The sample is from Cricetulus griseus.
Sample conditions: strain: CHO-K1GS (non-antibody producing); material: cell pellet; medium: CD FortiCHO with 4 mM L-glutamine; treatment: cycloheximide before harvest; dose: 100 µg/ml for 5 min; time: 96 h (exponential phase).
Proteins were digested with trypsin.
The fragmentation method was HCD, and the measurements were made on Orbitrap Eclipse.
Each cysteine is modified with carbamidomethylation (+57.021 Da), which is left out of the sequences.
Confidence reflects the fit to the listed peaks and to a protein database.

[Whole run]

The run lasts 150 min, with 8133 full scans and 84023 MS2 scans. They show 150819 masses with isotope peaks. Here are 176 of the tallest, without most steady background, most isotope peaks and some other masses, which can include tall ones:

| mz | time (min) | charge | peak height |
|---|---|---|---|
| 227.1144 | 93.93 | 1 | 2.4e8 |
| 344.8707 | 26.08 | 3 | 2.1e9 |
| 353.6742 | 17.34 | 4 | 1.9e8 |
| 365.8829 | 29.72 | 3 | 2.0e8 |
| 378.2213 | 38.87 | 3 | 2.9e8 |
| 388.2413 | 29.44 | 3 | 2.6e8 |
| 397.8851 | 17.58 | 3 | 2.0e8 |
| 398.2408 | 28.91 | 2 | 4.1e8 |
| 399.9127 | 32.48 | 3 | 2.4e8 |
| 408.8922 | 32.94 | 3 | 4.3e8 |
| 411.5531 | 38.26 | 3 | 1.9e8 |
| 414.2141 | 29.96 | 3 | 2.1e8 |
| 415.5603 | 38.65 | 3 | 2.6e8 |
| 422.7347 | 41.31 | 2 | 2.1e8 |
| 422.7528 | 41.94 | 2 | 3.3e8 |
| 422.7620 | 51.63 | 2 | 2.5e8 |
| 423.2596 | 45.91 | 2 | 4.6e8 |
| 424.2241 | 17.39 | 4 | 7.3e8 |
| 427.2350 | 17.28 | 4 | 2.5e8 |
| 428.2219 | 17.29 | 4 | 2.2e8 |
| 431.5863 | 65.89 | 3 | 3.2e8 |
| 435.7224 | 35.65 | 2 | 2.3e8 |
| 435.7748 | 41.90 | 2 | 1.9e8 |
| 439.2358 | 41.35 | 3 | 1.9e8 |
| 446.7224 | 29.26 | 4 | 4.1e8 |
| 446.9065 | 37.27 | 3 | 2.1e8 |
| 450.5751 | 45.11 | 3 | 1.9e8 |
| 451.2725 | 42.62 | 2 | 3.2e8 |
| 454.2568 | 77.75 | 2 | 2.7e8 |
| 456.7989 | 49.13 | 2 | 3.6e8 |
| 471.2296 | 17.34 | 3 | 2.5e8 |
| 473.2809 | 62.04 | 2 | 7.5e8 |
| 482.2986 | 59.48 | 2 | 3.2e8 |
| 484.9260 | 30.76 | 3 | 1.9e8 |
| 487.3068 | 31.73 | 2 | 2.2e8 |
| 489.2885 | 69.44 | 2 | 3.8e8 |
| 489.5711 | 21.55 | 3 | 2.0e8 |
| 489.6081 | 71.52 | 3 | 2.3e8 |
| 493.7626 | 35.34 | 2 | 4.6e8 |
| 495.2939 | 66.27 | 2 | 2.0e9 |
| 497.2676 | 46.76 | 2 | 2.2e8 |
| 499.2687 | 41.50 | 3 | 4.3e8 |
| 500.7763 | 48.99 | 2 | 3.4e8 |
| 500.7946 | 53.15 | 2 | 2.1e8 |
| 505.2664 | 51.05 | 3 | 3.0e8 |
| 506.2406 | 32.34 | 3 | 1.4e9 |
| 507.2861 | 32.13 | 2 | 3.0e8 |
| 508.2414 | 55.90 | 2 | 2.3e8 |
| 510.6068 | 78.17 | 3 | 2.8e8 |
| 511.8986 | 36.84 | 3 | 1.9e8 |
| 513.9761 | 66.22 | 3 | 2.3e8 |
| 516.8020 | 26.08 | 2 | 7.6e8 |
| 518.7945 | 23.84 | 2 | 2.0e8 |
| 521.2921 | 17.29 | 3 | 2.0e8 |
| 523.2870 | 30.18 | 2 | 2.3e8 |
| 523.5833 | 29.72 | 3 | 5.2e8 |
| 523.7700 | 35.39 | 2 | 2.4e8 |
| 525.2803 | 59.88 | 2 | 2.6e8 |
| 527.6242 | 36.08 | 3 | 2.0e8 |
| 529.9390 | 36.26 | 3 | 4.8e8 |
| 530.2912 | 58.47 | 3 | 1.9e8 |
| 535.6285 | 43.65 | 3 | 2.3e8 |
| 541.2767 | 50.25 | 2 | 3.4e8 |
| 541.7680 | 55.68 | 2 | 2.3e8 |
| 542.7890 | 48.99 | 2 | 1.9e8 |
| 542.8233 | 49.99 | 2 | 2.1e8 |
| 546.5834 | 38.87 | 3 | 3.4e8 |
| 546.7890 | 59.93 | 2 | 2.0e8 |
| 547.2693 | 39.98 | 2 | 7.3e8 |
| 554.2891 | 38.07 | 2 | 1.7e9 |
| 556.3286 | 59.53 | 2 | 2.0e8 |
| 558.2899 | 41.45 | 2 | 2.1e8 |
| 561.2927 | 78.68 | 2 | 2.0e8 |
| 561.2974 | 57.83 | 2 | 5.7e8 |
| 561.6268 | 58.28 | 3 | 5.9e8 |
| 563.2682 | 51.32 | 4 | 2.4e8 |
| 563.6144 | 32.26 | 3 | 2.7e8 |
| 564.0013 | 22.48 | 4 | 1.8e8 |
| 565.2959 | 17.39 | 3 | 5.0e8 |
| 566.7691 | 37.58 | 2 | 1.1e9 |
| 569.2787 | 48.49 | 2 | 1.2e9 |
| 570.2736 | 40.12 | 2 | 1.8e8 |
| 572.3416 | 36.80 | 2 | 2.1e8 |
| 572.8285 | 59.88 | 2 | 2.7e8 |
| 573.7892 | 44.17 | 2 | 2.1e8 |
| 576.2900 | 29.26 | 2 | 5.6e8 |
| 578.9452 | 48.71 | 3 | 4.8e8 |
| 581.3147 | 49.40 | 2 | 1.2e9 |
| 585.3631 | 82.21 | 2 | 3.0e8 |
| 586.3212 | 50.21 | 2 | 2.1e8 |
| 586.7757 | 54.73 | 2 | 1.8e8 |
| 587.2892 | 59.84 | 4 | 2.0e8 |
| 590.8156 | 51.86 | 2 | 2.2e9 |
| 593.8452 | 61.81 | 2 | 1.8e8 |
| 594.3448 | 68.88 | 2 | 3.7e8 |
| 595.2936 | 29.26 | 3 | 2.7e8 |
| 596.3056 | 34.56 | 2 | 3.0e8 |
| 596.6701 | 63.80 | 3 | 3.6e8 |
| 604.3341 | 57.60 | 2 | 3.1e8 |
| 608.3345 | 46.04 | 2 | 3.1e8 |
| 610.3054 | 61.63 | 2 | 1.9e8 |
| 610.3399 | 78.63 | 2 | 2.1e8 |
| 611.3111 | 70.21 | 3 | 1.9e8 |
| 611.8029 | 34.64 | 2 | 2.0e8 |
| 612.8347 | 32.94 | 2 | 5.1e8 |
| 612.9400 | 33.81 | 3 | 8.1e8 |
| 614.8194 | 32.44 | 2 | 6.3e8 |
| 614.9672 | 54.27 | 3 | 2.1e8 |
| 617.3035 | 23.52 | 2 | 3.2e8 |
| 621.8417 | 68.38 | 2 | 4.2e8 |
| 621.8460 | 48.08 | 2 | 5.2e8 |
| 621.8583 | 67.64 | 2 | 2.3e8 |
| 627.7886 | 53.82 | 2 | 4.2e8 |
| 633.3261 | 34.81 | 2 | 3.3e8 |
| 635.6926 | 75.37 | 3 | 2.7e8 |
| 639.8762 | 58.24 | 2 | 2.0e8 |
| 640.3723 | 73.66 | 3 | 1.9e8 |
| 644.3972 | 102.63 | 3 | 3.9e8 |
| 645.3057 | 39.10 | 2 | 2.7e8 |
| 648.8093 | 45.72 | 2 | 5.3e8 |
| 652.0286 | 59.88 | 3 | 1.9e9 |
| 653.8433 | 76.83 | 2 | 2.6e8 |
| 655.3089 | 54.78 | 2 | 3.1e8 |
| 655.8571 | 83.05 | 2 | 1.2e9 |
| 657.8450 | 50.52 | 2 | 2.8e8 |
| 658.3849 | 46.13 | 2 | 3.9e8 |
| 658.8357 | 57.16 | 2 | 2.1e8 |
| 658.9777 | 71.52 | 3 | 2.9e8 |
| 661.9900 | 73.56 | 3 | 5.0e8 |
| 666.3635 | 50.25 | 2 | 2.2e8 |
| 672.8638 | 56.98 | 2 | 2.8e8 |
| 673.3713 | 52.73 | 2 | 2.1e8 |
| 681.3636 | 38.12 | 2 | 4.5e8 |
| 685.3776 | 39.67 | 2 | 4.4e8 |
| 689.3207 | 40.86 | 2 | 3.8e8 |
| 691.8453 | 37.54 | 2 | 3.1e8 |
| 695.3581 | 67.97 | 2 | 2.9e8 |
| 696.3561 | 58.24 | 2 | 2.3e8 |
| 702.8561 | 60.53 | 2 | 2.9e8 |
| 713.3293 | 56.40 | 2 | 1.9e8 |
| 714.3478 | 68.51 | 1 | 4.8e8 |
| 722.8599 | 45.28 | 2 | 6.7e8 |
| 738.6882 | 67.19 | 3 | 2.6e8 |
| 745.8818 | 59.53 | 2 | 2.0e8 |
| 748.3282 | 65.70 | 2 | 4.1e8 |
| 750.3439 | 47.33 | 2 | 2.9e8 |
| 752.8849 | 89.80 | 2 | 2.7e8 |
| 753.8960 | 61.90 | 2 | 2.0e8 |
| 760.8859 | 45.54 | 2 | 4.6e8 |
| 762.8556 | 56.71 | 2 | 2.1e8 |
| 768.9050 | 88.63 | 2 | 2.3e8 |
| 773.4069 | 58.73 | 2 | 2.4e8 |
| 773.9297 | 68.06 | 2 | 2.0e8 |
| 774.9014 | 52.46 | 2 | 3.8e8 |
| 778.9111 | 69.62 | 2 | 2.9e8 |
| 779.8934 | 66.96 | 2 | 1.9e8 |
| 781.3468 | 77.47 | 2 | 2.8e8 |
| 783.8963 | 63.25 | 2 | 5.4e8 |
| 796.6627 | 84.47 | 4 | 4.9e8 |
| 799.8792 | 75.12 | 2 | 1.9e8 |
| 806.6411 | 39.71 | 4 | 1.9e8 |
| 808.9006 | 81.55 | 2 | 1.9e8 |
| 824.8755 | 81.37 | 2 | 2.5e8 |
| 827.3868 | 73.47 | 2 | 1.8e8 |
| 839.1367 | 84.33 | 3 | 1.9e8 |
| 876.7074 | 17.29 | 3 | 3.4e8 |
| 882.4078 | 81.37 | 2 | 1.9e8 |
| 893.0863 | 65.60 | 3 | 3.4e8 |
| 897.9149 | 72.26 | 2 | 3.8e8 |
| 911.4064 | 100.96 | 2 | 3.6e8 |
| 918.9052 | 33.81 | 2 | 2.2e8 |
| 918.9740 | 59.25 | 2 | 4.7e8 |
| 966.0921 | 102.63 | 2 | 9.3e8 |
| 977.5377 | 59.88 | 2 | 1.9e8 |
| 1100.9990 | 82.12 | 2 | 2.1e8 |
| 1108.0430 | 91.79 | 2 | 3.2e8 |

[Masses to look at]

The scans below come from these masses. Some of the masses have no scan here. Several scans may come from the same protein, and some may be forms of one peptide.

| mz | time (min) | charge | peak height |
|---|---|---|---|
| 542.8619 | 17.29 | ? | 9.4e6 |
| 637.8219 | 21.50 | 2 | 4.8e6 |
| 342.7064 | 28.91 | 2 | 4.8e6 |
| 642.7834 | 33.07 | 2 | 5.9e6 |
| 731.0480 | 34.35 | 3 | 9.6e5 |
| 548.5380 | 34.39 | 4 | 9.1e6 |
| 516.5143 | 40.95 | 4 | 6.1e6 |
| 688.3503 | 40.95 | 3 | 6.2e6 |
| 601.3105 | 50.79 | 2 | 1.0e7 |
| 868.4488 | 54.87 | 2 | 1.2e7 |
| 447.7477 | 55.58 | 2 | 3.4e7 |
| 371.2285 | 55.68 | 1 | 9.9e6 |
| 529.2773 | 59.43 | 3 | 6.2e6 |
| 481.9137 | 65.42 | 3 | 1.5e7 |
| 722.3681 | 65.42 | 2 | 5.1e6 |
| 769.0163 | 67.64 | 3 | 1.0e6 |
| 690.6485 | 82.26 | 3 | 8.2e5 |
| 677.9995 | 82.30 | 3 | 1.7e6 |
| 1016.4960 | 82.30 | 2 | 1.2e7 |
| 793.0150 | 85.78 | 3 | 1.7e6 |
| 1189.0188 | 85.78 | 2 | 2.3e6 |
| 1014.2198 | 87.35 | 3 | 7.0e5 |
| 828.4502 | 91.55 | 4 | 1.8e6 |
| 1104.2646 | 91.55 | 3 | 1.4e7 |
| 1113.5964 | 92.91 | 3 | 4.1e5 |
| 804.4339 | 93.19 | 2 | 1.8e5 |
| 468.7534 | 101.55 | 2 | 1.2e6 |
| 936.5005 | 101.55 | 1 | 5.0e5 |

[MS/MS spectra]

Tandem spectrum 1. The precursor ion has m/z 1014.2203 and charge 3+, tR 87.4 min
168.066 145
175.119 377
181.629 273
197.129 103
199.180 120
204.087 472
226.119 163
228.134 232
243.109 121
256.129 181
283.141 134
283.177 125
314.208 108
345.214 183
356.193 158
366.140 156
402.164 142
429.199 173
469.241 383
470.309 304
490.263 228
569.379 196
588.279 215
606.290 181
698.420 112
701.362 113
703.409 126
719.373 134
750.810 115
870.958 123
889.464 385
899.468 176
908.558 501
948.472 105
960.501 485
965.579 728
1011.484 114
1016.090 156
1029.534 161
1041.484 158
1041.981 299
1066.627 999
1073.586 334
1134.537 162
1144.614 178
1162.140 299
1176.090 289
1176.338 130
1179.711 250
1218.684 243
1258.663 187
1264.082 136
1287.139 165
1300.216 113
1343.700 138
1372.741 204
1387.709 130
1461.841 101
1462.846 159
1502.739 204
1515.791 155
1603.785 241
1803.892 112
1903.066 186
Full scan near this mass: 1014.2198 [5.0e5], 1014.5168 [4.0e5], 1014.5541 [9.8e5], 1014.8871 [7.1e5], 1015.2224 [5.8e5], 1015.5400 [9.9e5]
Best hit: IGGAGSYIYEKPLTEGPQITGPIEVPVVR, probability 99%
From: Cysteine-rich protein 2 (Crip2, A0A9J7JS12)
Peak annotations: y1 at 175.12; y4 at 470.31; y5 at 569.38; y6 at 698.42; y8 at 908.56; y9 at 965.58; y10 at 1066.63; y11 at 1179.71; y14 at 1461.84; b3 at 228.13; b5 at 356.19; b7 at 606.29; b8 at 719.37; b10 at 1011.48; b7-H2O at 588.28; b8-H2O at 701.36; b20-H2O(2+) at 1029.53; GGAG internal at 243.11; TGP internal at 256.13; GPQ internal at 283.14; y14 isotope at 1462.85

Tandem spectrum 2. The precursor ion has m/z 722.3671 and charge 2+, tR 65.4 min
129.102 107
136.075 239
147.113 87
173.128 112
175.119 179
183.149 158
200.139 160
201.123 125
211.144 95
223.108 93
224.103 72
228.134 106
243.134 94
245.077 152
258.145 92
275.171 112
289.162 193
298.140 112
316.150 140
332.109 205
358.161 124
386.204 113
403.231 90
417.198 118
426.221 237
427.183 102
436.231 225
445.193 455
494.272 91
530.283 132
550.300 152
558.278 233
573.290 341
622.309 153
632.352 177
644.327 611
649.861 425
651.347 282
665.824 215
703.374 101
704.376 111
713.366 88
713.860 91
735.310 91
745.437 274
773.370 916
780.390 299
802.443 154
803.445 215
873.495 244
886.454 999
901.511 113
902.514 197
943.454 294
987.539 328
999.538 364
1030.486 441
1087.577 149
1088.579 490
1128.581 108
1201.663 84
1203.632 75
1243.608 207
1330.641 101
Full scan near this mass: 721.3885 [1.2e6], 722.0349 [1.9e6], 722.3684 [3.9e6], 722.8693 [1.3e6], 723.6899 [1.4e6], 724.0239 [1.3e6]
Best hit: LSDELLEAFHNR, probability 99%
From: Small ribosomal subunit protein uS7m (Mrps7, A0A8C2MSR5)
Peak annotations: y1 at 175.12; y2 at 289.16; y3 at 426.22; y4 at 573.29; y5 at 644.33; y6 at 773.37; y7 at 886.45; y8 at 999.54; y9 at 1128.58; y10 at 1243.61; y10(2+) at 622.31; y11 at 1330.64; y11(2+) at 665.82; b2 at 201.12; b3 at 316.15; b4 at 445.19; b5 at 558.28; b3-H2O at 298.14; b4-H2O at 427.18; a2 at 173.13; a4 at 417.20; a5 at 530.28; precursor-H2O(2+) at 713.37; EL internal at 243.13; DE internal at 245.08; SDE internal at 332.11; DEL internal at 358.16
Probably mixed in: GSPLGEVVEQGITR/2 at m/z 721.39, with y6 at 703.37; y7 at 802.44; y8 at 901.51; y10 at 1087.58

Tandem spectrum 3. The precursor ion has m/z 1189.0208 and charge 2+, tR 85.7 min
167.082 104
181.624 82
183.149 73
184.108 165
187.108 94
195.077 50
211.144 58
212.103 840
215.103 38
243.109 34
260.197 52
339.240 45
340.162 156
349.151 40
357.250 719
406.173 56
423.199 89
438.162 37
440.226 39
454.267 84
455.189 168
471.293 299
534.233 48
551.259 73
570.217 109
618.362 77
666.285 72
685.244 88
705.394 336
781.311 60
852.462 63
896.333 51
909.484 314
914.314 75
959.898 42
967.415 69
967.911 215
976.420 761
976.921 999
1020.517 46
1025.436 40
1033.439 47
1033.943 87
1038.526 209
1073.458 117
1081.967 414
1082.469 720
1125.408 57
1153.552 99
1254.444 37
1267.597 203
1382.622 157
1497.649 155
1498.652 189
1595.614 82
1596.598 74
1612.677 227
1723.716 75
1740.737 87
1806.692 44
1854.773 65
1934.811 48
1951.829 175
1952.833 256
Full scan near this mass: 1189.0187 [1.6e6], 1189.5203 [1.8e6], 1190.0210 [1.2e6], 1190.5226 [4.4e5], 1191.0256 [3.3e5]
Best hit: DVPNPNQDDDNDEGFSFNPLK, probability 99%
From: Nuclear cap-binding protein subunit 1 (Ncbp1, A0A8C2MCE4)
Peak annotations: y2 at 260.20; y3 at 357.25; y4 at 471.29; y5 at 618.36; y6 at 705.39; y7 at 852.46; y8 at 909.48; y9 at 1038.53; y10 at 1153.55; y11 at 1267.60; y12 at 1382.62; y13 at 1497.65; y14 at 1612.68; y15 at 1740.74; y16 at 1854.77; y17 at 1951.83; y17(2+) at 976.42; y18(2+) at 1033.44; y19(2+) at 1081.97; b2 at 215.10; y3-H2O at 339.24; y4-NH3 at 454.27; y9-H2O at 1020.52; y15-NH3 at 1723.72; y17-NH3 at 1934.81; y17-H2O(2+) at 967.42; y17-NH3(2+) at 967.91; y19-NH3(2+) at 1073.46; a2 at 187.11; PL-CO internal at 183.15; PN-CO internal at 184.11; PL internal at 211.14; PN internal at 212.10; NQ internal at 243.11; PNQ internal at 340.16; SFN internal at 349.15; PNPN internal at 423.20; PNQD internal at 455.19; PNPNQ internal at 551.26; PNQDD internal at 570.22; PNPNQD internal at 666.29; PNQDDD internal at 685.24; y17(2+) isotope at 976.92; y18(2+) isotope at 1033.94; y19(2+) isotope at 1082.47; y13 isotope at 1498.65; y17 isotope at 1952.83

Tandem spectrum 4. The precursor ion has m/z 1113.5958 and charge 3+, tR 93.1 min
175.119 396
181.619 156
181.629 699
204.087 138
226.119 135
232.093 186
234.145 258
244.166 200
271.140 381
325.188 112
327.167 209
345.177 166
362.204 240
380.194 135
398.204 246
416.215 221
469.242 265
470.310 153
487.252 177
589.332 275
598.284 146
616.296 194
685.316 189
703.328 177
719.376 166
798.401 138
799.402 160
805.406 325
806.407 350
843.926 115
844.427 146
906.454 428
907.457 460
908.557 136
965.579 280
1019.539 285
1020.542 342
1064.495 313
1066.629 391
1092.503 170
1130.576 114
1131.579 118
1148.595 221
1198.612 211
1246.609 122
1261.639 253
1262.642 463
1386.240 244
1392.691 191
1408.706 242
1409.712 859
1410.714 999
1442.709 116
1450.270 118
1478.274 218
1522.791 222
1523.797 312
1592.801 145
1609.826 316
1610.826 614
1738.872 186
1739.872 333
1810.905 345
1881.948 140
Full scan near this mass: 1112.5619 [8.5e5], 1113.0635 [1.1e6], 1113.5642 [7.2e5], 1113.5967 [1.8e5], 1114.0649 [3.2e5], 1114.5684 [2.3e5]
Best hit: GVNIGGAGSYIYEKPLT(+27.99)EGPQITGPIEVPVVR, probability 15%; alternatively GVNIGGAGS(+27.99)YIYEKPLTEGPQITGPIEVPVVR, probability 15%; alternatively another sequence or form, probability 70%
From: Cysteine-rich protein 2 (Crip2, A0A9J7JS12), if the peptide is right
Peak annotations for the leading candidate: y1 at 175.12; y4 at 470.31; y8 at 908.56; y9 at 965.58; y10 at 1066.63; y28(2+) at 1478.27; b3 at 271.14; b14 at 1409.71; b14-NH3 at 1392.69; b14 isotope at 1410.71

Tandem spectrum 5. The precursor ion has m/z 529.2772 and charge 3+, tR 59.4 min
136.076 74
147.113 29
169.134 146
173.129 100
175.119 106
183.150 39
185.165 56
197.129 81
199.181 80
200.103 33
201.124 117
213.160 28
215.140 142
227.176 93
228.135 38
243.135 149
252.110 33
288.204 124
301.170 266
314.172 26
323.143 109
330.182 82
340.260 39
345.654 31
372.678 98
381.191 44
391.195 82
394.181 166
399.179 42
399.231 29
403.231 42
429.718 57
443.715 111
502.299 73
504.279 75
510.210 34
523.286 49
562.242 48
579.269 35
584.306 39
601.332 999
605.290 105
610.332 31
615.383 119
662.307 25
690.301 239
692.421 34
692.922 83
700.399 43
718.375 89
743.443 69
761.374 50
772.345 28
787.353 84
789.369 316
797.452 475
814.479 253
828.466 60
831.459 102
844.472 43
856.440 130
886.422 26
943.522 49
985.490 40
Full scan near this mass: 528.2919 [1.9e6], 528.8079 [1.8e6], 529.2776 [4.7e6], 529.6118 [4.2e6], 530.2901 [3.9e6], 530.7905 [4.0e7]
Best hit: GGHFYQVPVPLTDR, probability 99%
From: Small ribosomal subunit protein uS7m (Mrps7, A0A8C2MSR5)
Peak annotations: y1 at 175.12; y3 at 391.20; y4 at 504.28; y5 at 601.33; y5(2+) at 301.17; y6 at 700.40; y7 at 797.45; y7(2+) at 399.23; b3 at 252.11; b4 at 399.18; b5 at 562.24; b6 at 690.30; b6(2+) at 345.65; b7 at 789.37; b8 at 886.42; b8(2+) at 443.72; b9 at 985.49; y5-NH3 at 584.31; b7-NH3 at 772.35; a6 at 662.31; a7 at 761.37; VP-CO internal at 169.13; VP internal at 197.13; LT internal at 215.14; QV internal at 228.14; imm Y at 136.08
Probably mixed in: LEAQLVDLR/2 at m/z 528.81, with b2 at 243.14; y2 at 288.20; b3 at 314.17; y3 at 403.23; y4 at 502.30; y5 at 615.38; y6 at 743.44; y7 at 814.48; y8 at 943.52

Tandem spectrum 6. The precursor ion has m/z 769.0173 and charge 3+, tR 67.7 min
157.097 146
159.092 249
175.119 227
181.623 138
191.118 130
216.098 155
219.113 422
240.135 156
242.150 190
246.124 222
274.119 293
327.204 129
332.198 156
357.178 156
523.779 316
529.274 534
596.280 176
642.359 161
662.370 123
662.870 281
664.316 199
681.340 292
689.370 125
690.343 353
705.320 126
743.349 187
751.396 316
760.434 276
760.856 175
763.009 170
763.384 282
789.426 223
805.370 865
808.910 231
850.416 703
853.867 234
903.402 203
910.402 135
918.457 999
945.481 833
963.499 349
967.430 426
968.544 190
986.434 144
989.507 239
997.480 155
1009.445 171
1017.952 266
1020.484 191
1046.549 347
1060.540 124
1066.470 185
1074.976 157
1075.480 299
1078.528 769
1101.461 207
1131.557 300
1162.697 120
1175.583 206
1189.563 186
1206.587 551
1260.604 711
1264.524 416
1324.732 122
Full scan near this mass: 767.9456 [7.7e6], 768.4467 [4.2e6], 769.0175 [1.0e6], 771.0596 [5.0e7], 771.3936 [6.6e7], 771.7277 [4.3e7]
Best hit: GVNTGAVGSYIYDKDPEGTVQP with a calcium ion in place of two protons (+37.947 Da) (unlocalised), probability 40%; alternatively another sequence or form, probability 60%
From: Cysteine-rich protein 2 (Crip2, A0A9J7JS12), if the peptide is right
Peak annotations: y15(2+) at 853.87; y16(2+) at 903.40; y18(2+) at 967.43; y19(2+) at 1017.95; y20(2+) at 1074.98; b2 at 157.10; y19-NH3(2+) at 1009.45; y20-NH3(2+) at 1066.47; precursor-H2O(3+) at 763.01; y20(2+) isotope at 1075.48

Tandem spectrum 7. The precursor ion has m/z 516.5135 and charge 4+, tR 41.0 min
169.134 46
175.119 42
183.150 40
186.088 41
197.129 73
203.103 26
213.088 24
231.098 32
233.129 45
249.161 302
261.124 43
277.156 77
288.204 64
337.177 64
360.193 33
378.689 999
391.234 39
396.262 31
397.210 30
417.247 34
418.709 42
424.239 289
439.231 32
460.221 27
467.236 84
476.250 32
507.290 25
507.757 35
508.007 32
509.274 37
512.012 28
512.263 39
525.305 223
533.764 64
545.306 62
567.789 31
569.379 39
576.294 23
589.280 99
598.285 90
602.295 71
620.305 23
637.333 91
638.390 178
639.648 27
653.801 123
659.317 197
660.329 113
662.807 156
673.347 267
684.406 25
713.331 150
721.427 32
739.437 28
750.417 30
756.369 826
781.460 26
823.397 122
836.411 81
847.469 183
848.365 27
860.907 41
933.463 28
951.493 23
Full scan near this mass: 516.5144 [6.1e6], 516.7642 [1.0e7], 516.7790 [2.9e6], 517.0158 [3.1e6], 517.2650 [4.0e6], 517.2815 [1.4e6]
Best hit: KPVAELTEEDKYDQELR, probability 99%
From: Small ribosomal subunit protein uS7m (Mrps7, A0A8C2MSR5)
Peak annotations: y1 at 175.12; y2 at 288.20; y3 at 417.25; y4 at 545.31; y5 at 660.33; y6 at 823.40; y7 at 951.49; y7(2+) at 476.25; y8(2+) at 533.76; y9(2+) at 598.29; y10(2+) at 662.81; y11(2+) at 713.33; b4 at 396.26; b5 at 525.31; b6 at 638.39; b7 at 739.44; y9-H2O(2+) at 589.28; y10-H2O(2+) at 653.80; y14-H2O(2+) at 860.91; b5-H2O at 507.29; b7-H2O at 721.43; precursor-H2O(4+) at 512.01; precursor-NH3(4+) at 512.26; PVAE internal at 397.21
Probably mixed in: LYPGYYTR/2 at m/z 516.76, with b2 at 277.16; y3 at 439.23; y4 at 602.30; y5 at 659.32; y6 at 756.37

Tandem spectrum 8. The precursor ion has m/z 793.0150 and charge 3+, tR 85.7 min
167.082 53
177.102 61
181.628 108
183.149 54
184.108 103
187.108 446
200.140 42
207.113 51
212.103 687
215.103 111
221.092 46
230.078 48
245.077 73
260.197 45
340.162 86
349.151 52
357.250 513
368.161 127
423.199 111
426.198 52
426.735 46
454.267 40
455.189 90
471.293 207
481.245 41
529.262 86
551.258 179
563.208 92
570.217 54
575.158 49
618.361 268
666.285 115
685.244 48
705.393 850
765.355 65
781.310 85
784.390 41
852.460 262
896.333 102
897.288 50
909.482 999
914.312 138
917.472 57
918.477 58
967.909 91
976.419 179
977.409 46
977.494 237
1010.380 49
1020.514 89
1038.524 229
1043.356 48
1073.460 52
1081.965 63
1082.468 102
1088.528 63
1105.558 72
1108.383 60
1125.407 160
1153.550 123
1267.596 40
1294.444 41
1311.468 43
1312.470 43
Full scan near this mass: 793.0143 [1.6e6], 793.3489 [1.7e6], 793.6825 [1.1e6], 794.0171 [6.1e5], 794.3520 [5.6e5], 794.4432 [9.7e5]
The same neutral mass as scan 3, at another charge and at about the same time. Shared peaks include that scan's y6, y7, y8, y9, y10, y11, y17(2+) and y19(2+).
Best hit: DVPNPNQDDDNDEGFSFNPLK, probability 99%
From: Nuclear cap-binding protein subunit 1 (Ncbp1, A0A8C2MCE4)
Peak annotations: y2 at 260.20; y3 at 357.25; y4 at 471.29; y5 at 618.36; y6 at 705.39; y7 at 852.46; y7(2+) at 426.74; y8 at 909.48; y9 at 1038.52; y10 at 1153.55; y11 at 1267.60; y17(2+) at 976.42; y19(2+) at 1081.97; b2 at 215.10; b4 at 426.20; b7 at 765.36; y4-NH3 at 454.27; y9-H2O at 1020.51; y17-NH3(2+) at 967.91; y19-NH3(2+) at 1073.46; a2 at 187.11; PN-CO internal at 184.11; PN internal at 212.10; DN internal at 230.08; DE internal at 245.08; PNQ internal at 340.16; SFN internal at 349.15; PNPN internal at 423.20; PNQD internal at 455.19; PNPNQ internal at 551.26; PNQDD internal at 570.22; PNPNQD internal at 666.29; PNQDDD internal at 685.24; y19(2+) isotope at 1082.47

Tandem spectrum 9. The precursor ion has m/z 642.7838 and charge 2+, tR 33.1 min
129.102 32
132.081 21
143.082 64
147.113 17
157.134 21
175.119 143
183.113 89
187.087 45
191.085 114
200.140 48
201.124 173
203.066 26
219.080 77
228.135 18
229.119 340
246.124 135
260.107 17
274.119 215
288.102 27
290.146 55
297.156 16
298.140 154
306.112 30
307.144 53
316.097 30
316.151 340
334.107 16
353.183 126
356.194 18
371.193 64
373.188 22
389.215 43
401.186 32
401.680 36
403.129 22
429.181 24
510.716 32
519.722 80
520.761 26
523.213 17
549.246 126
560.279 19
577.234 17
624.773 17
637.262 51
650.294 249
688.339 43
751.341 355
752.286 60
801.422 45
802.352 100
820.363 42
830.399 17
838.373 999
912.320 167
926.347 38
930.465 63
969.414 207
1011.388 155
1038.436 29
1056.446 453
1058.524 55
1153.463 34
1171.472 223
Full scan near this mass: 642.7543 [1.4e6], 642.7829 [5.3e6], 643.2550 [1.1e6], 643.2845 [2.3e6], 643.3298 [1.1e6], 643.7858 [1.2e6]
Best hit: LDSMSTTCVDR, probability 99%
From: Nuclear cap-binding protein subunit 1 (Ncbp1, A0A8C2MCE4)
Peak annotations: y1 at 175.12; y2 at 290.15; y3 at 389.22; y4 at 549.25; y5 at 650.29; y6 at 751.34; y7 at 838.37; y8 at 969.41; y9 at 1056.45; y10 at 1171.47; b2 at 229.12; b3 at 316.15; y7-H2O at 820.36; y9-H2O at 1038.44; y9-H2O(2+) at 519.72; y10-H2O at 1153.46; y10-H2O(2+) at 577.23; b3-H2O at 298.14; b4-H2O at 429.18; a2 at 201.12; SM-CO internal at 191.09; DS internal at 203.07; SM internal at 219.08; CV internal at 260.11; SMS-H2O internal at 288.10; SMS internal at 306.11; DSM-H2O internal at 316.10; DSM internal at 334.11

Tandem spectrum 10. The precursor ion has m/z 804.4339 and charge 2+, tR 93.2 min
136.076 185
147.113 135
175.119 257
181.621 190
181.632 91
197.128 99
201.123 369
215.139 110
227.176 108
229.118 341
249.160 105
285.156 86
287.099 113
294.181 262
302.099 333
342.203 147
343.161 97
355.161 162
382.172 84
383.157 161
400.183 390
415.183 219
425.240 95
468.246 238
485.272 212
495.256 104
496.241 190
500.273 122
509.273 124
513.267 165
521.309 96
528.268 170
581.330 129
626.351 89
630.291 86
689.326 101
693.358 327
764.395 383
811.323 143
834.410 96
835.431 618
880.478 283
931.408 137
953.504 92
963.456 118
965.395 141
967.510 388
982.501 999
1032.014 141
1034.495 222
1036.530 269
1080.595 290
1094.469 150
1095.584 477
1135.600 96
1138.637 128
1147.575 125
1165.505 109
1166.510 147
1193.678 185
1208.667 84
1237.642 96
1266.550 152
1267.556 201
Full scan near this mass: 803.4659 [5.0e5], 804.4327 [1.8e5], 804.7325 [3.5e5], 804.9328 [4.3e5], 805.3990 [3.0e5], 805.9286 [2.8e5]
Best hit: unidentified
Several fragments fit a peptide of similar m/z: LGNDLLFAAGDQVFK/2 at m/z 804.43, with y1 at 147.11; b3 at 285.16; y2 at 294.18; b4 at 400.18; b5 at 513.27; y4 at 521.31; b6 at 626.35; y6 at 693.36; y7 at 764.40; y8 at 835.43; y9 at 982.50; y10 at 1095.58; y11 at 1208.67

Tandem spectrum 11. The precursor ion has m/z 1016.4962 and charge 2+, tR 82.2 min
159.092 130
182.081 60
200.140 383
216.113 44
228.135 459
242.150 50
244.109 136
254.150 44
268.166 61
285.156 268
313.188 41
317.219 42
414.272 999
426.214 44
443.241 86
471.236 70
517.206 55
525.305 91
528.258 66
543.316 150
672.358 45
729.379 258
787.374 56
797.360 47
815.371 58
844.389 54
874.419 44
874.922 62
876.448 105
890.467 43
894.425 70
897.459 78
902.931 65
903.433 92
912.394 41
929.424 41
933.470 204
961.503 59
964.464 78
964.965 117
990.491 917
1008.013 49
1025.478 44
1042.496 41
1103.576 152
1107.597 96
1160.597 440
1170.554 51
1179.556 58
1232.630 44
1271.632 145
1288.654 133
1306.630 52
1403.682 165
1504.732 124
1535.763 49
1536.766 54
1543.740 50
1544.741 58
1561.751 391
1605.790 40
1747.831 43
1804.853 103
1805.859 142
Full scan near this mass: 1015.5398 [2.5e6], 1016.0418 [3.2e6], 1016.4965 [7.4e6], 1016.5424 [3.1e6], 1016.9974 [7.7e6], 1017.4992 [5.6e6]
Best hit: NIGWGTDQGIGGFGEEPGIK, probability 99%
From: Immediate early response 3-interacting protein 1 (Ier3ip1, A0A9J7JD40)
Peak annotations: y3 at 317.22; y4 at 414.27; y5 at 543.32; y6 at 672.36; y7 at 729.38; y8 at 876.45; y9 at 933.47; y10 at 990.49; y11 at 1103.58; y12 at 1160.60; y13 at 1288.65; y14 at 1403.68; y15 at 1504.73; y16 at 1561.75; y17 at 1747.83; y17(2+) at 874.42; y18 at 1804.85; y18(2+) at 902.93; b2 at 228.14; b3 at 285.16; b4 at 471.24; b5 at 528.26; b10 at 1042.50; y5-H2O at 525.31; y13-NH3 at 1271.63; y16-H2O at 1543.74; y18-NH3(2+) at 894.43; b9-NH3 at 912.39; b10-NH3 at 1025.48; a2 at 200.14; a4 at 443.24; GW-CO internal at 216.11; GW internal at 244.11; PGI internal at 268.17; imm W at 159.09; y17(2+) isotope at 874.92; y18(2+) isotope at 903.43; y16-H2O isotope at 1544.74; y18 isotope at 1805.86

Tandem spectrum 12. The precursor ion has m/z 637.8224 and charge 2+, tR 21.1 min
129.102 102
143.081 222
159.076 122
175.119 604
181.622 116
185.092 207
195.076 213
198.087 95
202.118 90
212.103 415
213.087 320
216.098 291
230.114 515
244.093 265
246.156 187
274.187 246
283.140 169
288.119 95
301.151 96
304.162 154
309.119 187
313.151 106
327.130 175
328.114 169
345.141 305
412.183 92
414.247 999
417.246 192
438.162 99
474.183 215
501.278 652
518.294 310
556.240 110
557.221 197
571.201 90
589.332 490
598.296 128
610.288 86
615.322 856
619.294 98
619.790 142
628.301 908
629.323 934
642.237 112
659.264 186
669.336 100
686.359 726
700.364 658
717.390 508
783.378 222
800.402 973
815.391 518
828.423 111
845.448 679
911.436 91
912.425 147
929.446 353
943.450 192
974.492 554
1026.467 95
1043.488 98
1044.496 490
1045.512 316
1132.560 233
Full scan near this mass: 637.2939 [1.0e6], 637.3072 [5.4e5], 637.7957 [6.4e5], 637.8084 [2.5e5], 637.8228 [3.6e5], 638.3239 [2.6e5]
Best hit: AASAEQQATIER, probability 99%
From: Small ribosomal subunit protein uS7m (Mrps7, A0A8C2MSR5)
Peak annotations: y1 at 175.12; y2 at 304.16; y3 at 417.25; y4 at 518.29; y5 at 589.33; y6 at 717.39; y7 at 845.45; y8 at 974.49; y10 at 1132.56; b2 at 143.08; b3 at 230.11; b4 at 301.15; y6-NH3 at 700.36; y7-NH3 at 828.42; b3-H2O at 212.10; b4-H2O at 283.14; b5-H2O at 412.18; a3 at 202.12; SAE internal at 288.12
Probably mixed in: QTTQDAPEEVR/2 at m/z 637.31, with y2 at 274.19; y5 at 629.32; y7 at 815.39; y8 at 943.45; y9 at 1044.50

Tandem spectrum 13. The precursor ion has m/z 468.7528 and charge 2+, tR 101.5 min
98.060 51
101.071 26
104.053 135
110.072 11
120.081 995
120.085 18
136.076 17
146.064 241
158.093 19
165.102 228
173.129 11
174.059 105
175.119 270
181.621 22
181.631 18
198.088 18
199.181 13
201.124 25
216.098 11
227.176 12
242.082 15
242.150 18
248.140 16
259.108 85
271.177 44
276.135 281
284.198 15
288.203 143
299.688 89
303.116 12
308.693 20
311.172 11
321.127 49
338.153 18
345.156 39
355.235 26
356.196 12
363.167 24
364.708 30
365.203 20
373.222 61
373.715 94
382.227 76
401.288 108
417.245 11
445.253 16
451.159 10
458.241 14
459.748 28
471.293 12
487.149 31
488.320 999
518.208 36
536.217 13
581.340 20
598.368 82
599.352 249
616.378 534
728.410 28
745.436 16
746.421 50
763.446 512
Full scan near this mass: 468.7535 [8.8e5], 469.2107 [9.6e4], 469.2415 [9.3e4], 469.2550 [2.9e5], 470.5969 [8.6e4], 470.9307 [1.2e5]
Best hit: (+42.01)-MFQSLIR, probability 99%
From: Apoptosis-stimulating of protein 1 (H671_5g14827, A0A061I5N8)
Peak annotations: y1 at 175.12; y2 at 288.20; y3 at 401.29; y4 at 488.32; y5 at 616.38; y5(2+) at 308.69; y6 at 763.45; y6(2+) at 382.23; b1 at 174.06; b2 at 321.13; b4 at 536.22; y1-NH3 at 158.09; y2-NH3 at 271.18; y4-NH3 at 471.29; y5-H2O at 598.37; y5-NH3 at 599.35; y5-H2O(2+) at 299.69; y6-H2O at 745.44; y6-NH3 at 746.42; y6-H2O(2+) at 373.22; y6-NH3(2+) at 373.72; b2-H2O at 303.12; b4-H2O at 518.21; a1 at 146.06; precursor-H2O(2+) at 459.75; SL-CO internal at 173.13; QS-H2O internal at 198.09; LI-CO internal at 199.18; SL internal at 201.12; QS internal at 216.10; LI internal at 227.18; FQ-CO internal at 248.14; FQ internal at 276.14; FQS-H2O internal at 345.16; FQS internal at 363.17; imm Q at 101.07; imm M at 104.05; imm F at 120.08

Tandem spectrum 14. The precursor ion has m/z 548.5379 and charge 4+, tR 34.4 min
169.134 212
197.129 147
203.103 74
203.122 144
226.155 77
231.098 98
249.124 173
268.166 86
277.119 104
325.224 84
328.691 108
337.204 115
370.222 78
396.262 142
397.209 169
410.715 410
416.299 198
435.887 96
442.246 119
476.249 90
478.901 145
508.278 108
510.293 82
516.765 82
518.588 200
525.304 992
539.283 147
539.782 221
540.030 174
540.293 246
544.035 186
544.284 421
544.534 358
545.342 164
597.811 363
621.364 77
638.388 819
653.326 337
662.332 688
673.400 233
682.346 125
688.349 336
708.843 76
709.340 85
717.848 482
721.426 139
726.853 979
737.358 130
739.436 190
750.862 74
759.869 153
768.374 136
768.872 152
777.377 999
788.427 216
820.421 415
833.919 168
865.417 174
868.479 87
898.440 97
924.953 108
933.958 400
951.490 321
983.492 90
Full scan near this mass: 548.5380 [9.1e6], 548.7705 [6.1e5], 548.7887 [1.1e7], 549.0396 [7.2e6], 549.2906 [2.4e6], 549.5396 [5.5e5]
Against scan 7, the neutral mass is about 128.10 Da heavier. Recurring here: scan 7's b4, b5, b6 and b7. Shifted by that mass: that scan's y2 to 416.30 (y3 here), y3 to 545.34 (y4 here), y4 to 673.40 (y5 here), y5 to 788.43 (y6 here), y6 to 951.49 (y7 here).
Best hit: KPVAELTEEDKYDQELRK, probability 99%
From: Small ribosomal subunit protein uS7m (Mrps7, A0A8C2MSR5)
Peak annotations: y3 at 416.30; y4 at 545.34; y5 at 673.40; y5(2+) at 337.20; y6 at 788.43; y7 at 951.49; y7(2+) at 476.25; y8(2+) at 540.29; y9(2+) at 597.81; y10(2+) at 662.33; y11(2+) at 726.85; y12(2+) at 777.38; y12(3+) at 518.59; y13(2+) at 833.92; y14(2+) at 898.44; y15(2+) at 933.96; y16(2+) at 983.49; y17(3+) at 688.35; b2 at 226.16; b3 at 325.22; b4 at 396.26; b5 at 525.30; b6 at 638.39; b7 at 739.44; b7(2+) at 370.22; b8 at 868.48; b13(2+) at 759.87; b17(3+) at 682.35; y5-NH3(2+) at 328.69; y10-H2O(2+) at 653.33; y11-H2O(2+) at 717.85; y12-H2O(2+) at 768.37; y15-H2O(2+) at 924.95; b5-NH3 at 508.28; b6-NH3 at 621.36; b7-H2O at 721.43; b13-H2O(2+) at 750.86; precursor-H2O(4+) at 544.04; precursor-NH3(4+) at 544.28; PV-CO internal at 169.13; PV internal at 197.13; TE-CO internal at 203.10; TE internal at 231.10; PVA internal at 268.17; PVAE internal at 397.21; PVAEL internal at 510.29; precursor-NH3(4+) isotope at 544.53; y12-H2O(2+) isotope at 768.87

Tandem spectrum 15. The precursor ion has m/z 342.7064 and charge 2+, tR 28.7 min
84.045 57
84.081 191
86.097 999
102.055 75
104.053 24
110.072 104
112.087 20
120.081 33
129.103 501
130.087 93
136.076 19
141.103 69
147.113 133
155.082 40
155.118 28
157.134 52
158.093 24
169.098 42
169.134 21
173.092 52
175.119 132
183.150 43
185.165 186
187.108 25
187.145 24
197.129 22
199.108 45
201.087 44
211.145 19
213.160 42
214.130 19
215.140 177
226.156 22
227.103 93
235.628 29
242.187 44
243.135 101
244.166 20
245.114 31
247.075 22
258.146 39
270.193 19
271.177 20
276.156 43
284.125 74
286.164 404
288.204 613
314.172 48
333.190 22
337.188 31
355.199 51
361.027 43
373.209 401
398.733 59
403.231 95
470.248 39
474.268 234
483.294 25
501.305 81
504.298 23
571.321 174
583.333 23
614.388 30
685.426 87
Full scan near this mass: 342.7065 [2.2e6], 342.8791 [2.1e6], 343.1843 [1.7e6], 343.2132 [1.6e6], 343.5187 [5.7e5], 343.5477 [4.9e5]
Best hit: KASGPPK, probability 75%; alternatively another sequence or form, probability 25%
From: Cysteine-rich protein 2 (Crip2, A0A9J7JS12), if the peptide is right
Peak annotations: y1 at 147.11; y2 at 244.17; y1-H2O at 129.10; y1-NH3 at 130.09; y2-H2O at 226.16; imm K-NH3 at 84.08
Probably mixed in: VLEALKPEK/3 at m/z 342.88, with b2 at 213.16; y2 at 276.16; y3 at 373.21; y4 at 501.31; y5 at 614.39; y6 at 685.43

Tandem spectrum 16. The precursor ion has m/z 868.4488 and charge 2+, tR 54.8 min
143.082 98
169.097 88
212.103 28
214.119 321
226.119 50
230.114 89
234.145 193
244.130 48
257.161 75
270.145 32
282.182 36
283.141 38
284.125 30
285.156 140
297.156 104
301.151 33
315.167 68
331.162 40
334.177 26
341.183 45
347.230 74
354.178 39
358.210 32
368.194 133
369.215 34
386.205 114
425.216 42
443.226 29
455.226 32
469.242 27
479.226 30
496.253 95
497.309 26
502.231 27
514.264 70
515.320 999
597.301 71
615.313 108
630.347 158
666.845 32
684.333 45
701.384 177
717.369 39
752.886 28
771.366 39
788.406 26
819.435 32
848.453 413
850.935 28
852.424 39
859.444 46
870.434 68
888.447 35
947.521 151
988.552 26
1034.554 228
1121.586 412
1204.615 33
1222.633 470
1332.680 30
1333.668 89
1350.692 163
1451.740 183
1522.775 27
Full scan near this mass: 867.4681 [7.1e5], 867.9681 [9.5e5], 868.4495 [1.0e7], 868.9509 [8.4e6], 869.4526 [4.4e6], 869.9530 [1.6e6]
Best hit: AAAATQTSSVFADPAISK, probability 99%
From: Small ribosomal subunit protein uS7m (Mrps7, A0A8C2MSR5)
Peak annotations: y2 at 234.15; y3 at 347.23; y5 at 515.32; y6 at 630.35; y7 at 701.38; y8 at 848.45; y9 at 947.52; y10 at 1034.55; y11 at 1121.59; y12 at 1222.63; y13 at 1350.69; y14 at 1451.74; y15 at 1522.78; b2 at 143.08; b3 at 214.12; b4 at 285.16; b5 at 386.21; b6 at 514.26; b7 at 615.31; b10 at 888.45; y5-H2O at 497.31; y12-H2O at 1204.62; y13-H2O at 1332.68; y13-NH3 at 1333.67; y13-H2O(2+) at 666.85; y14-H2O(2+) at 717.37; y15-H2O(2+) at 752.89; y16-H2O(2+) at 788.41; b5-H2O at 368.19; b6-H2O at 496.25; b7-H2O at 597.30; b8-H2O at 684.33; b9-H2O at 771.37; b10-H2O at 870.43; a4 at 257.16; a5 at 358.21; precursor-H2O(2+) at 859.44; PA internal at 169.10; TQ-H2O internal at 212.10; AAT-H2O internal at 226.12; TQ internal at 230.11; AAT internal at 244.13; PAI internal at 282.18; ATQ-H2O internal at 283.14; ADP internal at 284.13; ATQ internal at 301.15; AAAT internal at 315.17; TQT internal at 331.16; SVF internal at 334.18; PAIS internal at 369.22

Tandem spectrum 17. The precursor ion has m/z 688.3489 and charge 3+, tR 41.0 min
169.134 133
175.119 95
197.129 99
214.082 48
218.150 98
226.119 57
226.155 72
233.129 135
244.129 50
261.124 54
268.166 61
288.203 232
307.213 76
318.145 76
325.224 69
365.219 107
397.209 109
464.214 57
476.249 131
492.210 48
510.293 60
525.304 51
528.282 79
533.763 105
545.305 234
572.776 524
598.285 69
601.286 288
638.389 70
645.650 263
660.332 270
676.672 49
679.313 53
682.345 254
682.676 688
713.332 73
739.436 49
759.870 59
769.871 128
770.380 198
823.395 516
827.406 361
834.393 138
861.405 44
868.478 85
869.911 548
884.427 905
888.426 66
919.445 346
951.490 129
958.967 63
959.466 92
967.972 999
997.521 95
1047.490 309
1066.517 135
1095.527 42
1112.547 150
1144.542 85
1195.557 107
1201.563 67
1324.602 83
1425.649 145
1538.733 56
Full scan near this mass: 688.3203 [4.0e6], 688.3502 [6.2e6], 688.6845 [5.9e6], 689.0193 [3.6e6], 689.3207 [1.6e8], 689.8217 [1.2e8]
The same neutral mass as scan 7, at another charge and at about the same time. The peaks in common include that scan's y4, y5, y6, y7, y7(2+), y8(2+), y9(2+) and y11(2+).
Best hit: KPVAELTEEDKYDQELR, probability 99%
From: Small ribosomal subunit protein uS7m (Mrps7, A0A8C2MSR5)
Peak annotations: y1 at 175.12; y2 at 288.20; y4 at 545.31; y5 at 660.33; y6 at 823.40; y7 at 951.49; y7(2+) at 476.25; y8 at 1066.52; y8(2+) at 533.76; y9 at 1195.56; y9(2+) at 598.29; y10 at 1324.60; y11 at 1425.65; y11(2+) at 713.33; y12 at 1538.73; y12(2+) at 769.87; y13(2+) at 834.39; y14(2+) at 869.91; y15(2+) at 919.45; y16(2+) at 967.97; y16(3+) at 645.65; b2 at 226.16; b3 at 325.22; b5 at 525.30; b6 at 638.39; b7 at 739.44; b8 at 868.48; b9 at 997.52; b10 at 1112.55; b13(2+) at 759.87; b15(2+) at 888.43; y4-NH3 at 528.28; y14-NH3(2+) at 861.41; y16-H2O(2+) at 958.97; y16-NH3(2+) at 959.47; b3-H2O at 307.21; b10-NH3 at 1095.53; precursor-H2O(3+) at 682.35; precursor-NH3(3+) at 682.68; PV-CO internal at 169.13; PV internal at 197.13; DK internal at 244.13; PVA internal at 268.17; PVAE internal at 397.21; PVAEL internal at 510.29; y12(2+) isotope at 770.38

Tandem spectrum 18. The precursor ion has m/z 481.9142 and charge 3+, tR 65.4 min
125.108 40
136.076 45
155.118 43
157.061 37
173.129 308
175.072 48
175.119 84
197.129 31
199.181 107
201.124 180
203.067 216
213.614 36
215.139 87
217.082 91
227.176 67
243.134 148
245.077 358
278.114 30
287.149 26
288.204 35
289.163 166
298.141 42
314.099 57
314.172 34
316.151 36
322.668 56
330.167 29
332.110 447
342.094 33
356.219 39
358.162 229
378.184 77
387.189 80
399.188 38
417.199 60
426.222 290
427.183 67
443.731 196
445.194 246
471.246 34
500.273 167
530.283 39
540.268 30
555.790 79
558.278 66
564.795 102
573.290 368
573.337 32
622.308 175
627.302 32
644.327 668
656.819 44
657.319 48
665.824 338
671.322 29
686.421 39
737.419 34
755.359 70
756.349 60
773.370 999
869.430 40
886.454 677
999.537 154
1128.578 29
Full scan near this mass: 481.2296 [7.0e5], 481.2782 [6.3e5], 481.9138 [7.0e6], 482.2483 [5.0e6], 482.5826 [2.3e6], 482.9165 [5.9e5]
The same neutral mass as scan 2, in a different charge state and at about the same time. Shared peaks include scan 2's y4, y5, y6, y7, y8, y9, y10(2+) and y11(2+).
Best hit: LSDELLEAFHNR, probability 99%
From: Small ribosomal subunit protein uS7m (Mrps7, A0A8C2MSR5)
Peak annotations: y1 at 175.12; y2 at 289.16; y3 at 426.22; y3(2+) at 213.61; y4 at 573.29; y4(2+) at 287.15; y5 at 644.33; y5(2+) at 322.67; y6 at 773.37; y6(2+) at 387.19; y7 at 886.45; y7(2+) at 443.73; y8 at 999.54; y8(2+) at 500.27; y9 at 1128.58; y9(2+) at 564.80; y10(2+) at 622.31; y11(2+) at 665.82; b2 at 201.12; b3 at 316.15; b4 at 445.19; b5 at 558.28; y5-NH3 at 627.30; y6-H2O at 755.36; y6-NH3 at 756.35; y6-H2O(2+) at 378.18; y7-NH3 at 869.43; y9-H2O(2+) at 555.79; y11-H2O(2+) at 656.82; b3-H2O at 298.14; b4-H2O at 427.18; b5-H2O at 540.27; a2 at 173.13; a4 at 417.20; a5 at 530.28; SD-CO internal at 175.07; LL-CO internal at 199.18; SD internal at 203.07; EL-CO internal at 215.14; DE-CO internal at 217.08; LL internal at 227.18; EL internal at 243.13; DE internal at 245.08; SDE-H2O internal at 314.10; LEA internal at 314.17; SDE internal at 332.11; ELL internal at 356.22; DEL internal at 358.16; DELL internal at 471.25; y11-H2O(2+) isotope at 657.32

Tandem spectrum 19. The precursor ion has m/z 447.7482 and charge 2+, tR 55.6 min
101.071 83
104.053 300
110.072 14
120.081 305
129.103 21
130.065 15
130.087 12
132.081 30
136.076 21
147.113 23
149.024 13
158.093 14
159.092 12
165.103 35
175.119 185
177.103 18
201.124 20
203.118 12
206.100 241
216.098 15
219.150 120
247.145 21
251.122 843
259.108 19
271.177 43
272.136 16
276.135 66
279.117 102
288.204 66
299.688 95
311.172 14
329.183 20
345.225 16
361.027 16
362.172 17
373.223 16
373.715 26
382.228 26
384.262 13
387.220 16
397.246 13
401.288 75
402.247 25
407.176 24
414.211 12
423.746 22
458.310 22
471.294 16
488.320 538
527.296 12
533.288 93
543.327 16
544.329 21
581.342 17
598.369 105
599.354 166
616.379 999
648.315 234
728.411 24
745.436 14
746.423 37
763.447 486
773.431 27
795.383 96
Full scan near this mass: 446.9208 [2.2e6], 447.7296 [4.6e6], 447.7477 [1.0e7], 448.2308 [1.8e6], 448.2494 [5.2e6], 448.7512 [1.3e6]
Against scan 13, this peptide measures about 42.01 Da lighter. The peaks in common include scan 13's y1, y2, y3, y4, y5, y6 and y6(2+). Shifted by that mass: that scan's b2 to 279.12.
Best hit: MFQSLIR, probability 99%
From: Apoptosis-stimulating of protein 1 (H671_5g14827, A0A061I5N8)
Peak annotations: y1 at 175.12; y2 at 288.20; y3 at 401.29; y4 at 488.32; y5 at 616.38; y6 at 763.45; y6(2+) at 382.23; b2 at 279.12; b3 at 407.18; y1-NH3 at 158.09; y2-NH3 at 271.18; y3-NH3 at 384.26; y4-NH3 at 471.29; y5-H2O at 598.37; y5-NH3 at 599.35; y5-H2O(2+) at 299.69; y6-H2O at 745.44; y6-NH3 at 746.42; y6-H2O(2+) at 373.22; y6-NH3(2+) at 373.72; a2 at 251.12; SL internal at 201.12; QS internal at 216.10; FQ internal at 276.14; QSL-H2O internal at 311.17; QSL internal at 329.18; imm Q at 101.07; imm M at 104.05; imm F at 120.08
Probably mixed in: VFDMLNR/2 at m/z 447.73, with b2 at 247.15; b3 at 362.17; y3 at 402.25; y4 at 533.29; y5 at 648.32; y6 at 795.38

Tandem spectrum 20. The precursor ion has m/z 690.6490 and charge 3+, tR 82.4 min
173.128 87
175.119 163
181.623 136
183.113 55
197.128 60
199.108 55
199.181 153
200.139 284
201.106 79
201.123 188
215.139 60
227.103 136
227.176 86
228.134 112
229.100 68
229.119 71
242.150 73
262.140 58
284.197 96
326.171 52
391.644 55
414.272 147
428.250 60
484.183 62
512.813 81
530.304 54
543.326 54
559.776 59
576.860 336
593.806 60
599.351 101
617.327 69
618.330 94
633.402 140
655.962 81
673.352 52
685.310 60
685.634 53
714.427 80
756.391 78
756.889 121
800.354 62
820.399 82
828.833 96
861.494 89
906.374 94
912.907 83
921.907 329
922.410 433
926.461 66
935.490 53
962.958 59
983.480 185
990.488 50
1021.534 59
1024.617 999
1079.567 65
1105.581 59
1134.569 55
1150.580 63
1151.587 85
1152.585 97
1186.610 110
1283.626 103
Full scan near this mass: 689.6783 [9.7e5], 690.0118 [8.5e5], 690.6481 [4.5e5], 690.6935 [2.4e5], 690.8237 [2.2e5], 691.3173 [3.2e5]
Best hit: NIGWGTDQGIGGFGEEPGIK, carrying a calcium ion in place of two protons (+37.947 Da) at an undetermined site, probability 40%; alternatively another sequence or form, probability 60%
From: Immediate early response 3-interacting protein 1 (Ier3ip1, A0A9J7JD40), if the peptide is right
Peak annotations: y4 at 414.27; y10 at 990.49; y16(2+) at 800.35; y18(2+) at 921.91; b2 at 228.13; y18-H2O(2+) at 912.91; a2 at 200.14; y18(2+) isotope at 922.41

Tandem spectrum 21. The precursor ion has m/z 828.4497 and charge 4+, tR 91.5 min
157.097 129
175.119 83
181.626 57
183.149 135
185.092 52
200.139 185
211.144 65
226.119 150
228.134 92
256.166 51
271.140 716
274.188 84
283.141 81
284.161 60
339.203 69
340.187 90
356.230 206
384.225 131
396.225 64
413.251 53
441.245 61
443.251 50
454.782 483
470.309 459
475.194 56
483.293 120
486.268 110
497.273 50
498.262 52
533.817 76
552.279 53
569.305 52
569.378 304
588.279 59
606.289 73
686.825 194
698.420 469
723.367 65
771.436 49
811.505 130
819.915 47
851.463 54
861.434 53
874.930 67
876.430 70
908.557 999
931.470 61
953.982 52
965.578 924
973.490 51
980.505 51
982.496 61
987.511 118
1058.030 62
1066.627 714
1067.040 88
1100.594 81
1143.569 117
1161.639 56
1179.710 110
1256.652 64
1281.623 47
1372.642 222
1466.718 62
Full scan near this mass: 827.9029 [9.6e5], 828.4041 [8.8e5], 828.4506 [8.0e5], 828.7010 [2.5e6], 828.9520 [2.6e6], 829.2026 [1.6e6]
Compared with scan 1, this peptide measures about 270.13 Da heavier. The peaks in common include scan 1's y1, y4, y5, y6, y8, y9, y10 and y11. Moved by the same mass: scan 1's b7 to 876.43 (b10 here), b10 to 1281.62 (b13 here).
Best hit: GVNIGGAGSYIYEKPLTEGPQITGPIEVPVVR, probability 99%
From: Cysteine-rich protein 2 (Crip2, A0A9J7JS12)
Peak annotations: y1 at 175.12; y2 at 274.19; y4 at 470.31; y5 at 569.38; y6 at 698.42; y7 at 811.51; y8 at 908.56; y8(2+) at 454.78; y9 at 965.58; y9(2+) at 483.29; y10 at 1066.63; y10(2+) at 533.82; y11 at 1179.71; y21(2+) at 1161.64; b2 at 157.10; b3 at 271.14; b4 at 384.23; b5 at 441.25; b7 at 569.31; b10 at 876.43; b13 at 1281.62; b19(2+) at 953.98; y3-NH3 at 356.23; b7-NH3 at 552.28; b21-NH3(2+) at 1058.03; a5 at 413.25; PL-CO internal at 183.15; NI-CO internal at 200.14; PL internal at 211.14; PQ internal at 226.12; NI internal at 228.13; GPQ internal at 283.14; PQI internal at 339.20; PIE internal at 340.19; GPQI internal at 396.23; PQITG internal at 497.27
Probably mixed in: LISEILSESVVPDVR/2 at m/z 828.47, with b4 at 443.25; y4 at 486.27; y7 at 771.44; y9 at 987.51; y10 at 1100.59

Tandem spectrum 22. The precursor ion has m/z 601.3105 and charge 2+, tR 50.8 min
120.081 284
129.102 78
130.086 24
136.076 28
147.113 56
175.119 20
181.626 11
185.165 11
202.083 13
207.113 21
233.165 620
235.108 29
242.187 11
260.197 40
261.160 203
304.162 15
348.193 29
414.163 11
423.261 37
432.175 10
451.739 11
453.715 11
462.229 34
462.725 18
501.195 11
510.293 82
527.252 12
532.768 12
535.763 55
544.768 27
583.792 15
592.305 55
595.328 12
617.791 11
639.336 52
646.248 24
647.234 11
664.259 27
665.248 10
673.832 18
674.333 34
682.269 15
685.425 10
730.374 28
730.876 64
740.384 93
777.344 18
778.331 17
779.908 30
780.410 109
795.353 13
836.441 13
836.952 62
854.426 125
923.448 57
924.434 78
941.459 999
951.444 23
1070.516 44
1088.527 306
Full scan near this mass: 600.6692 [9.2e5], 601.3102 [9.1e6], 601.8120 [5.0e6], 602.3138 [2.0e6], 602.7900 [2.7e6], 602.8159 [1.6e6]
Best hit: IFSNTESYLK, probability 99%
From: Nuclear cap-binding protein subunit 1 (Ncbp1, A0A8C2MCE4)
Peak annotations: y1 at 147.11; y2 at 260.20; y3 at 423.26; y4 at 510.29; y5 at 639.34; y6 at 740.38; y7 at 854.43; y8 at 941.46; y9 at 1088.53; y9(2+) at 544.77; b2 at 261.16; b3 at 348.19; y1-H2O at 129.10; y1-NH3 at 130.09; y2-H2O at 242.19; y8-H2O at 923.45; y8-NH3 at 924.43; y8-NH3(2+) at 462.73; y9-H2O at 1070.52; y9-H2O(2+) at 535.76; a2 at 233.17; precursor-H2O(2+) at 592.31; SN internal at 202.08; FS-CO internal at 207.11; FS internal at 235.11; SNTE internal at 432.18; imm F at 120.08; imm Y at 136.08

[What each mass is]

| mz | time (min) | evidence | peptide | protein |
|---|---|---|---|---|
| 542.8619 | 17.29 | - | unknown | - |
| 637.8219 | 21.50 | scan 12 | AASAEQQATIER | Mrps7 |
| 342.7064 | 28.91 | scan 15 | KASGPPK (uncertain) | Crip2, if the peptide is right |
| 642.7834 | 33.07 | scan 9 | LDSMSTTCVDR | Ncbp1 |
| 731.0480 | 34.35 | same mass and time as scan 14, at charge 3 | KPVAELTEEDKYDQELRK | Mrps7 |
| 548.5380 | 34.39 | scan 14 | KPVAELTEEDKYDQELRK | Mrps7 |
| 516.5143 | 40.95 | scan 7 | KPVAELTEEDKYDQELR | Mrps7 |
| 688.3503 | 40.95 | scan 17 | KPVAELTEEDKYDQELR | Mrps7 |
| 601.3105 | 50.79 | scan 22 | IFSNTESYLK | Ncbp1 |
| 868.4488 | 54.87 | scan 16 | AAAATQTSSVFADPAISK | Mrps7 |
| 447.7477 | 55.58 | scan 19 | MFQSLIR | Apoptosis-stimulating of protein 1 (A0A061I5N8) |
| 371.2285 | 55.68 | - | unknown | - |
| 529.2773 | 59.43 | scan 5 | GGHFYQVPVPLTDR | Mrps7 |
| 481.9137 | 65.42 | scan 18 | LSDELLEAFHNR | Mrps7 |
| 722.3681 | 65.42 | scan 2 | LSDELLEAFHNR | Mrps7 |
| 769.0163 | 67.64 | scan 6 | GVNTGAVGSYIYDKDPEGTVQP with a calcium ion in place of two protons (+37.947 Da) (unlocalised) (only a guess) | Crip2, if the peptide is right |
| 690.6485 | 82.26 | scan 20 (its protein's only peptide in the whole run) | NIGWGTDQGIGGFGEEPGIK plus a calcium ion in place of two protons (+37.947 Da), site not determined (only a guess) | Ier3ip1, if the peptide is right (rests on one peptide) |
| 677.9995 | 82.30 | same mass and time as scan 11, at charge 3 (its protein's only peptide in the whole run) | NIGWGTDQGIGGFGEEPGIK | Ier3ip1 (rests on one peptide) |
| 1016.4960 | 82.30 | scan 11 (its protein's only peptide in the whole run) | NIGWGTDQGIGGFGEEPGIK | Ier3ip1 (rests on one peptide) |
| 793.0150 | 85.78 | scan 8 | DVPNPNQDDDNDEGFSFNPLK | Ncbp1 |
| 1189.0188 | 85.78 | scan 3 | DVPNPNQDDDNDEGFSFNPLK | Ncbp1 |
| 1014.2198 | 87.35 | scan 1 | IGGAGSYIYEKPLTEGPQITGPIEVPVVR | Crip2 |
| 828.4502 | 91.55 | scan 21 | GVNIGGAGSYIYEKPLTEGPQITGPIEVPVVR | Crip2 |
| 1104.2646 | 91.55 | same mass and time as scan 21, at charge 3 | GVNIGGAGSYIYEKPLTEGPQITGPIEVPVVR | Crip2 |
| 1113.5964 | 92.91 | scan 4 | GVNIGGAGSYIYEKPLT(+27.99)EGPQITGPIEVPVVR (only a guess) | Crip2, if the peptide is right |
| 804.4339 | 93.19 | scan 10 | unknown | - |
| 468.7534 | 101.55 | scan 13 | (+42.01)-MFQSLIR | Apoptosis-stimulating of protein 1 (A0A061I5N8) |
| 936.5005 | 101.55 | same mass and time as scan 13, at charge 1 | (+42.01)-MFQSLIR | Apoptosis-stimulating of protein 1 (A0A061I5N8) |

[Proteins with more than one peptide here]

- Scans 1 and 21: 2 peptides of Cysteine-rich protein 2 (Crip2, A0A9J7JS12). These scans cover residues 96-127 of its 238 residues. Scans 4, 6 and 15 may belong here too.
- Scans 2, 5, 7, 12, 14, 16, 17 and 18: 6 peptides of Small ribosomal subunit protein uS7m (Mrps7, A0A8C2MSR5). These scans cover residues 53-70, 76-93, 128-139, 164-177 and 205-216 of its 242 residues.
- Scans 3, 8, 9 and 22: 3 peptides of Nuclear cap-binding protein subunit 1 (Ncbp1, A0A8C2MCE4). These scans cover residues 196-205, 403-413 and 524-544 of its 791 residues.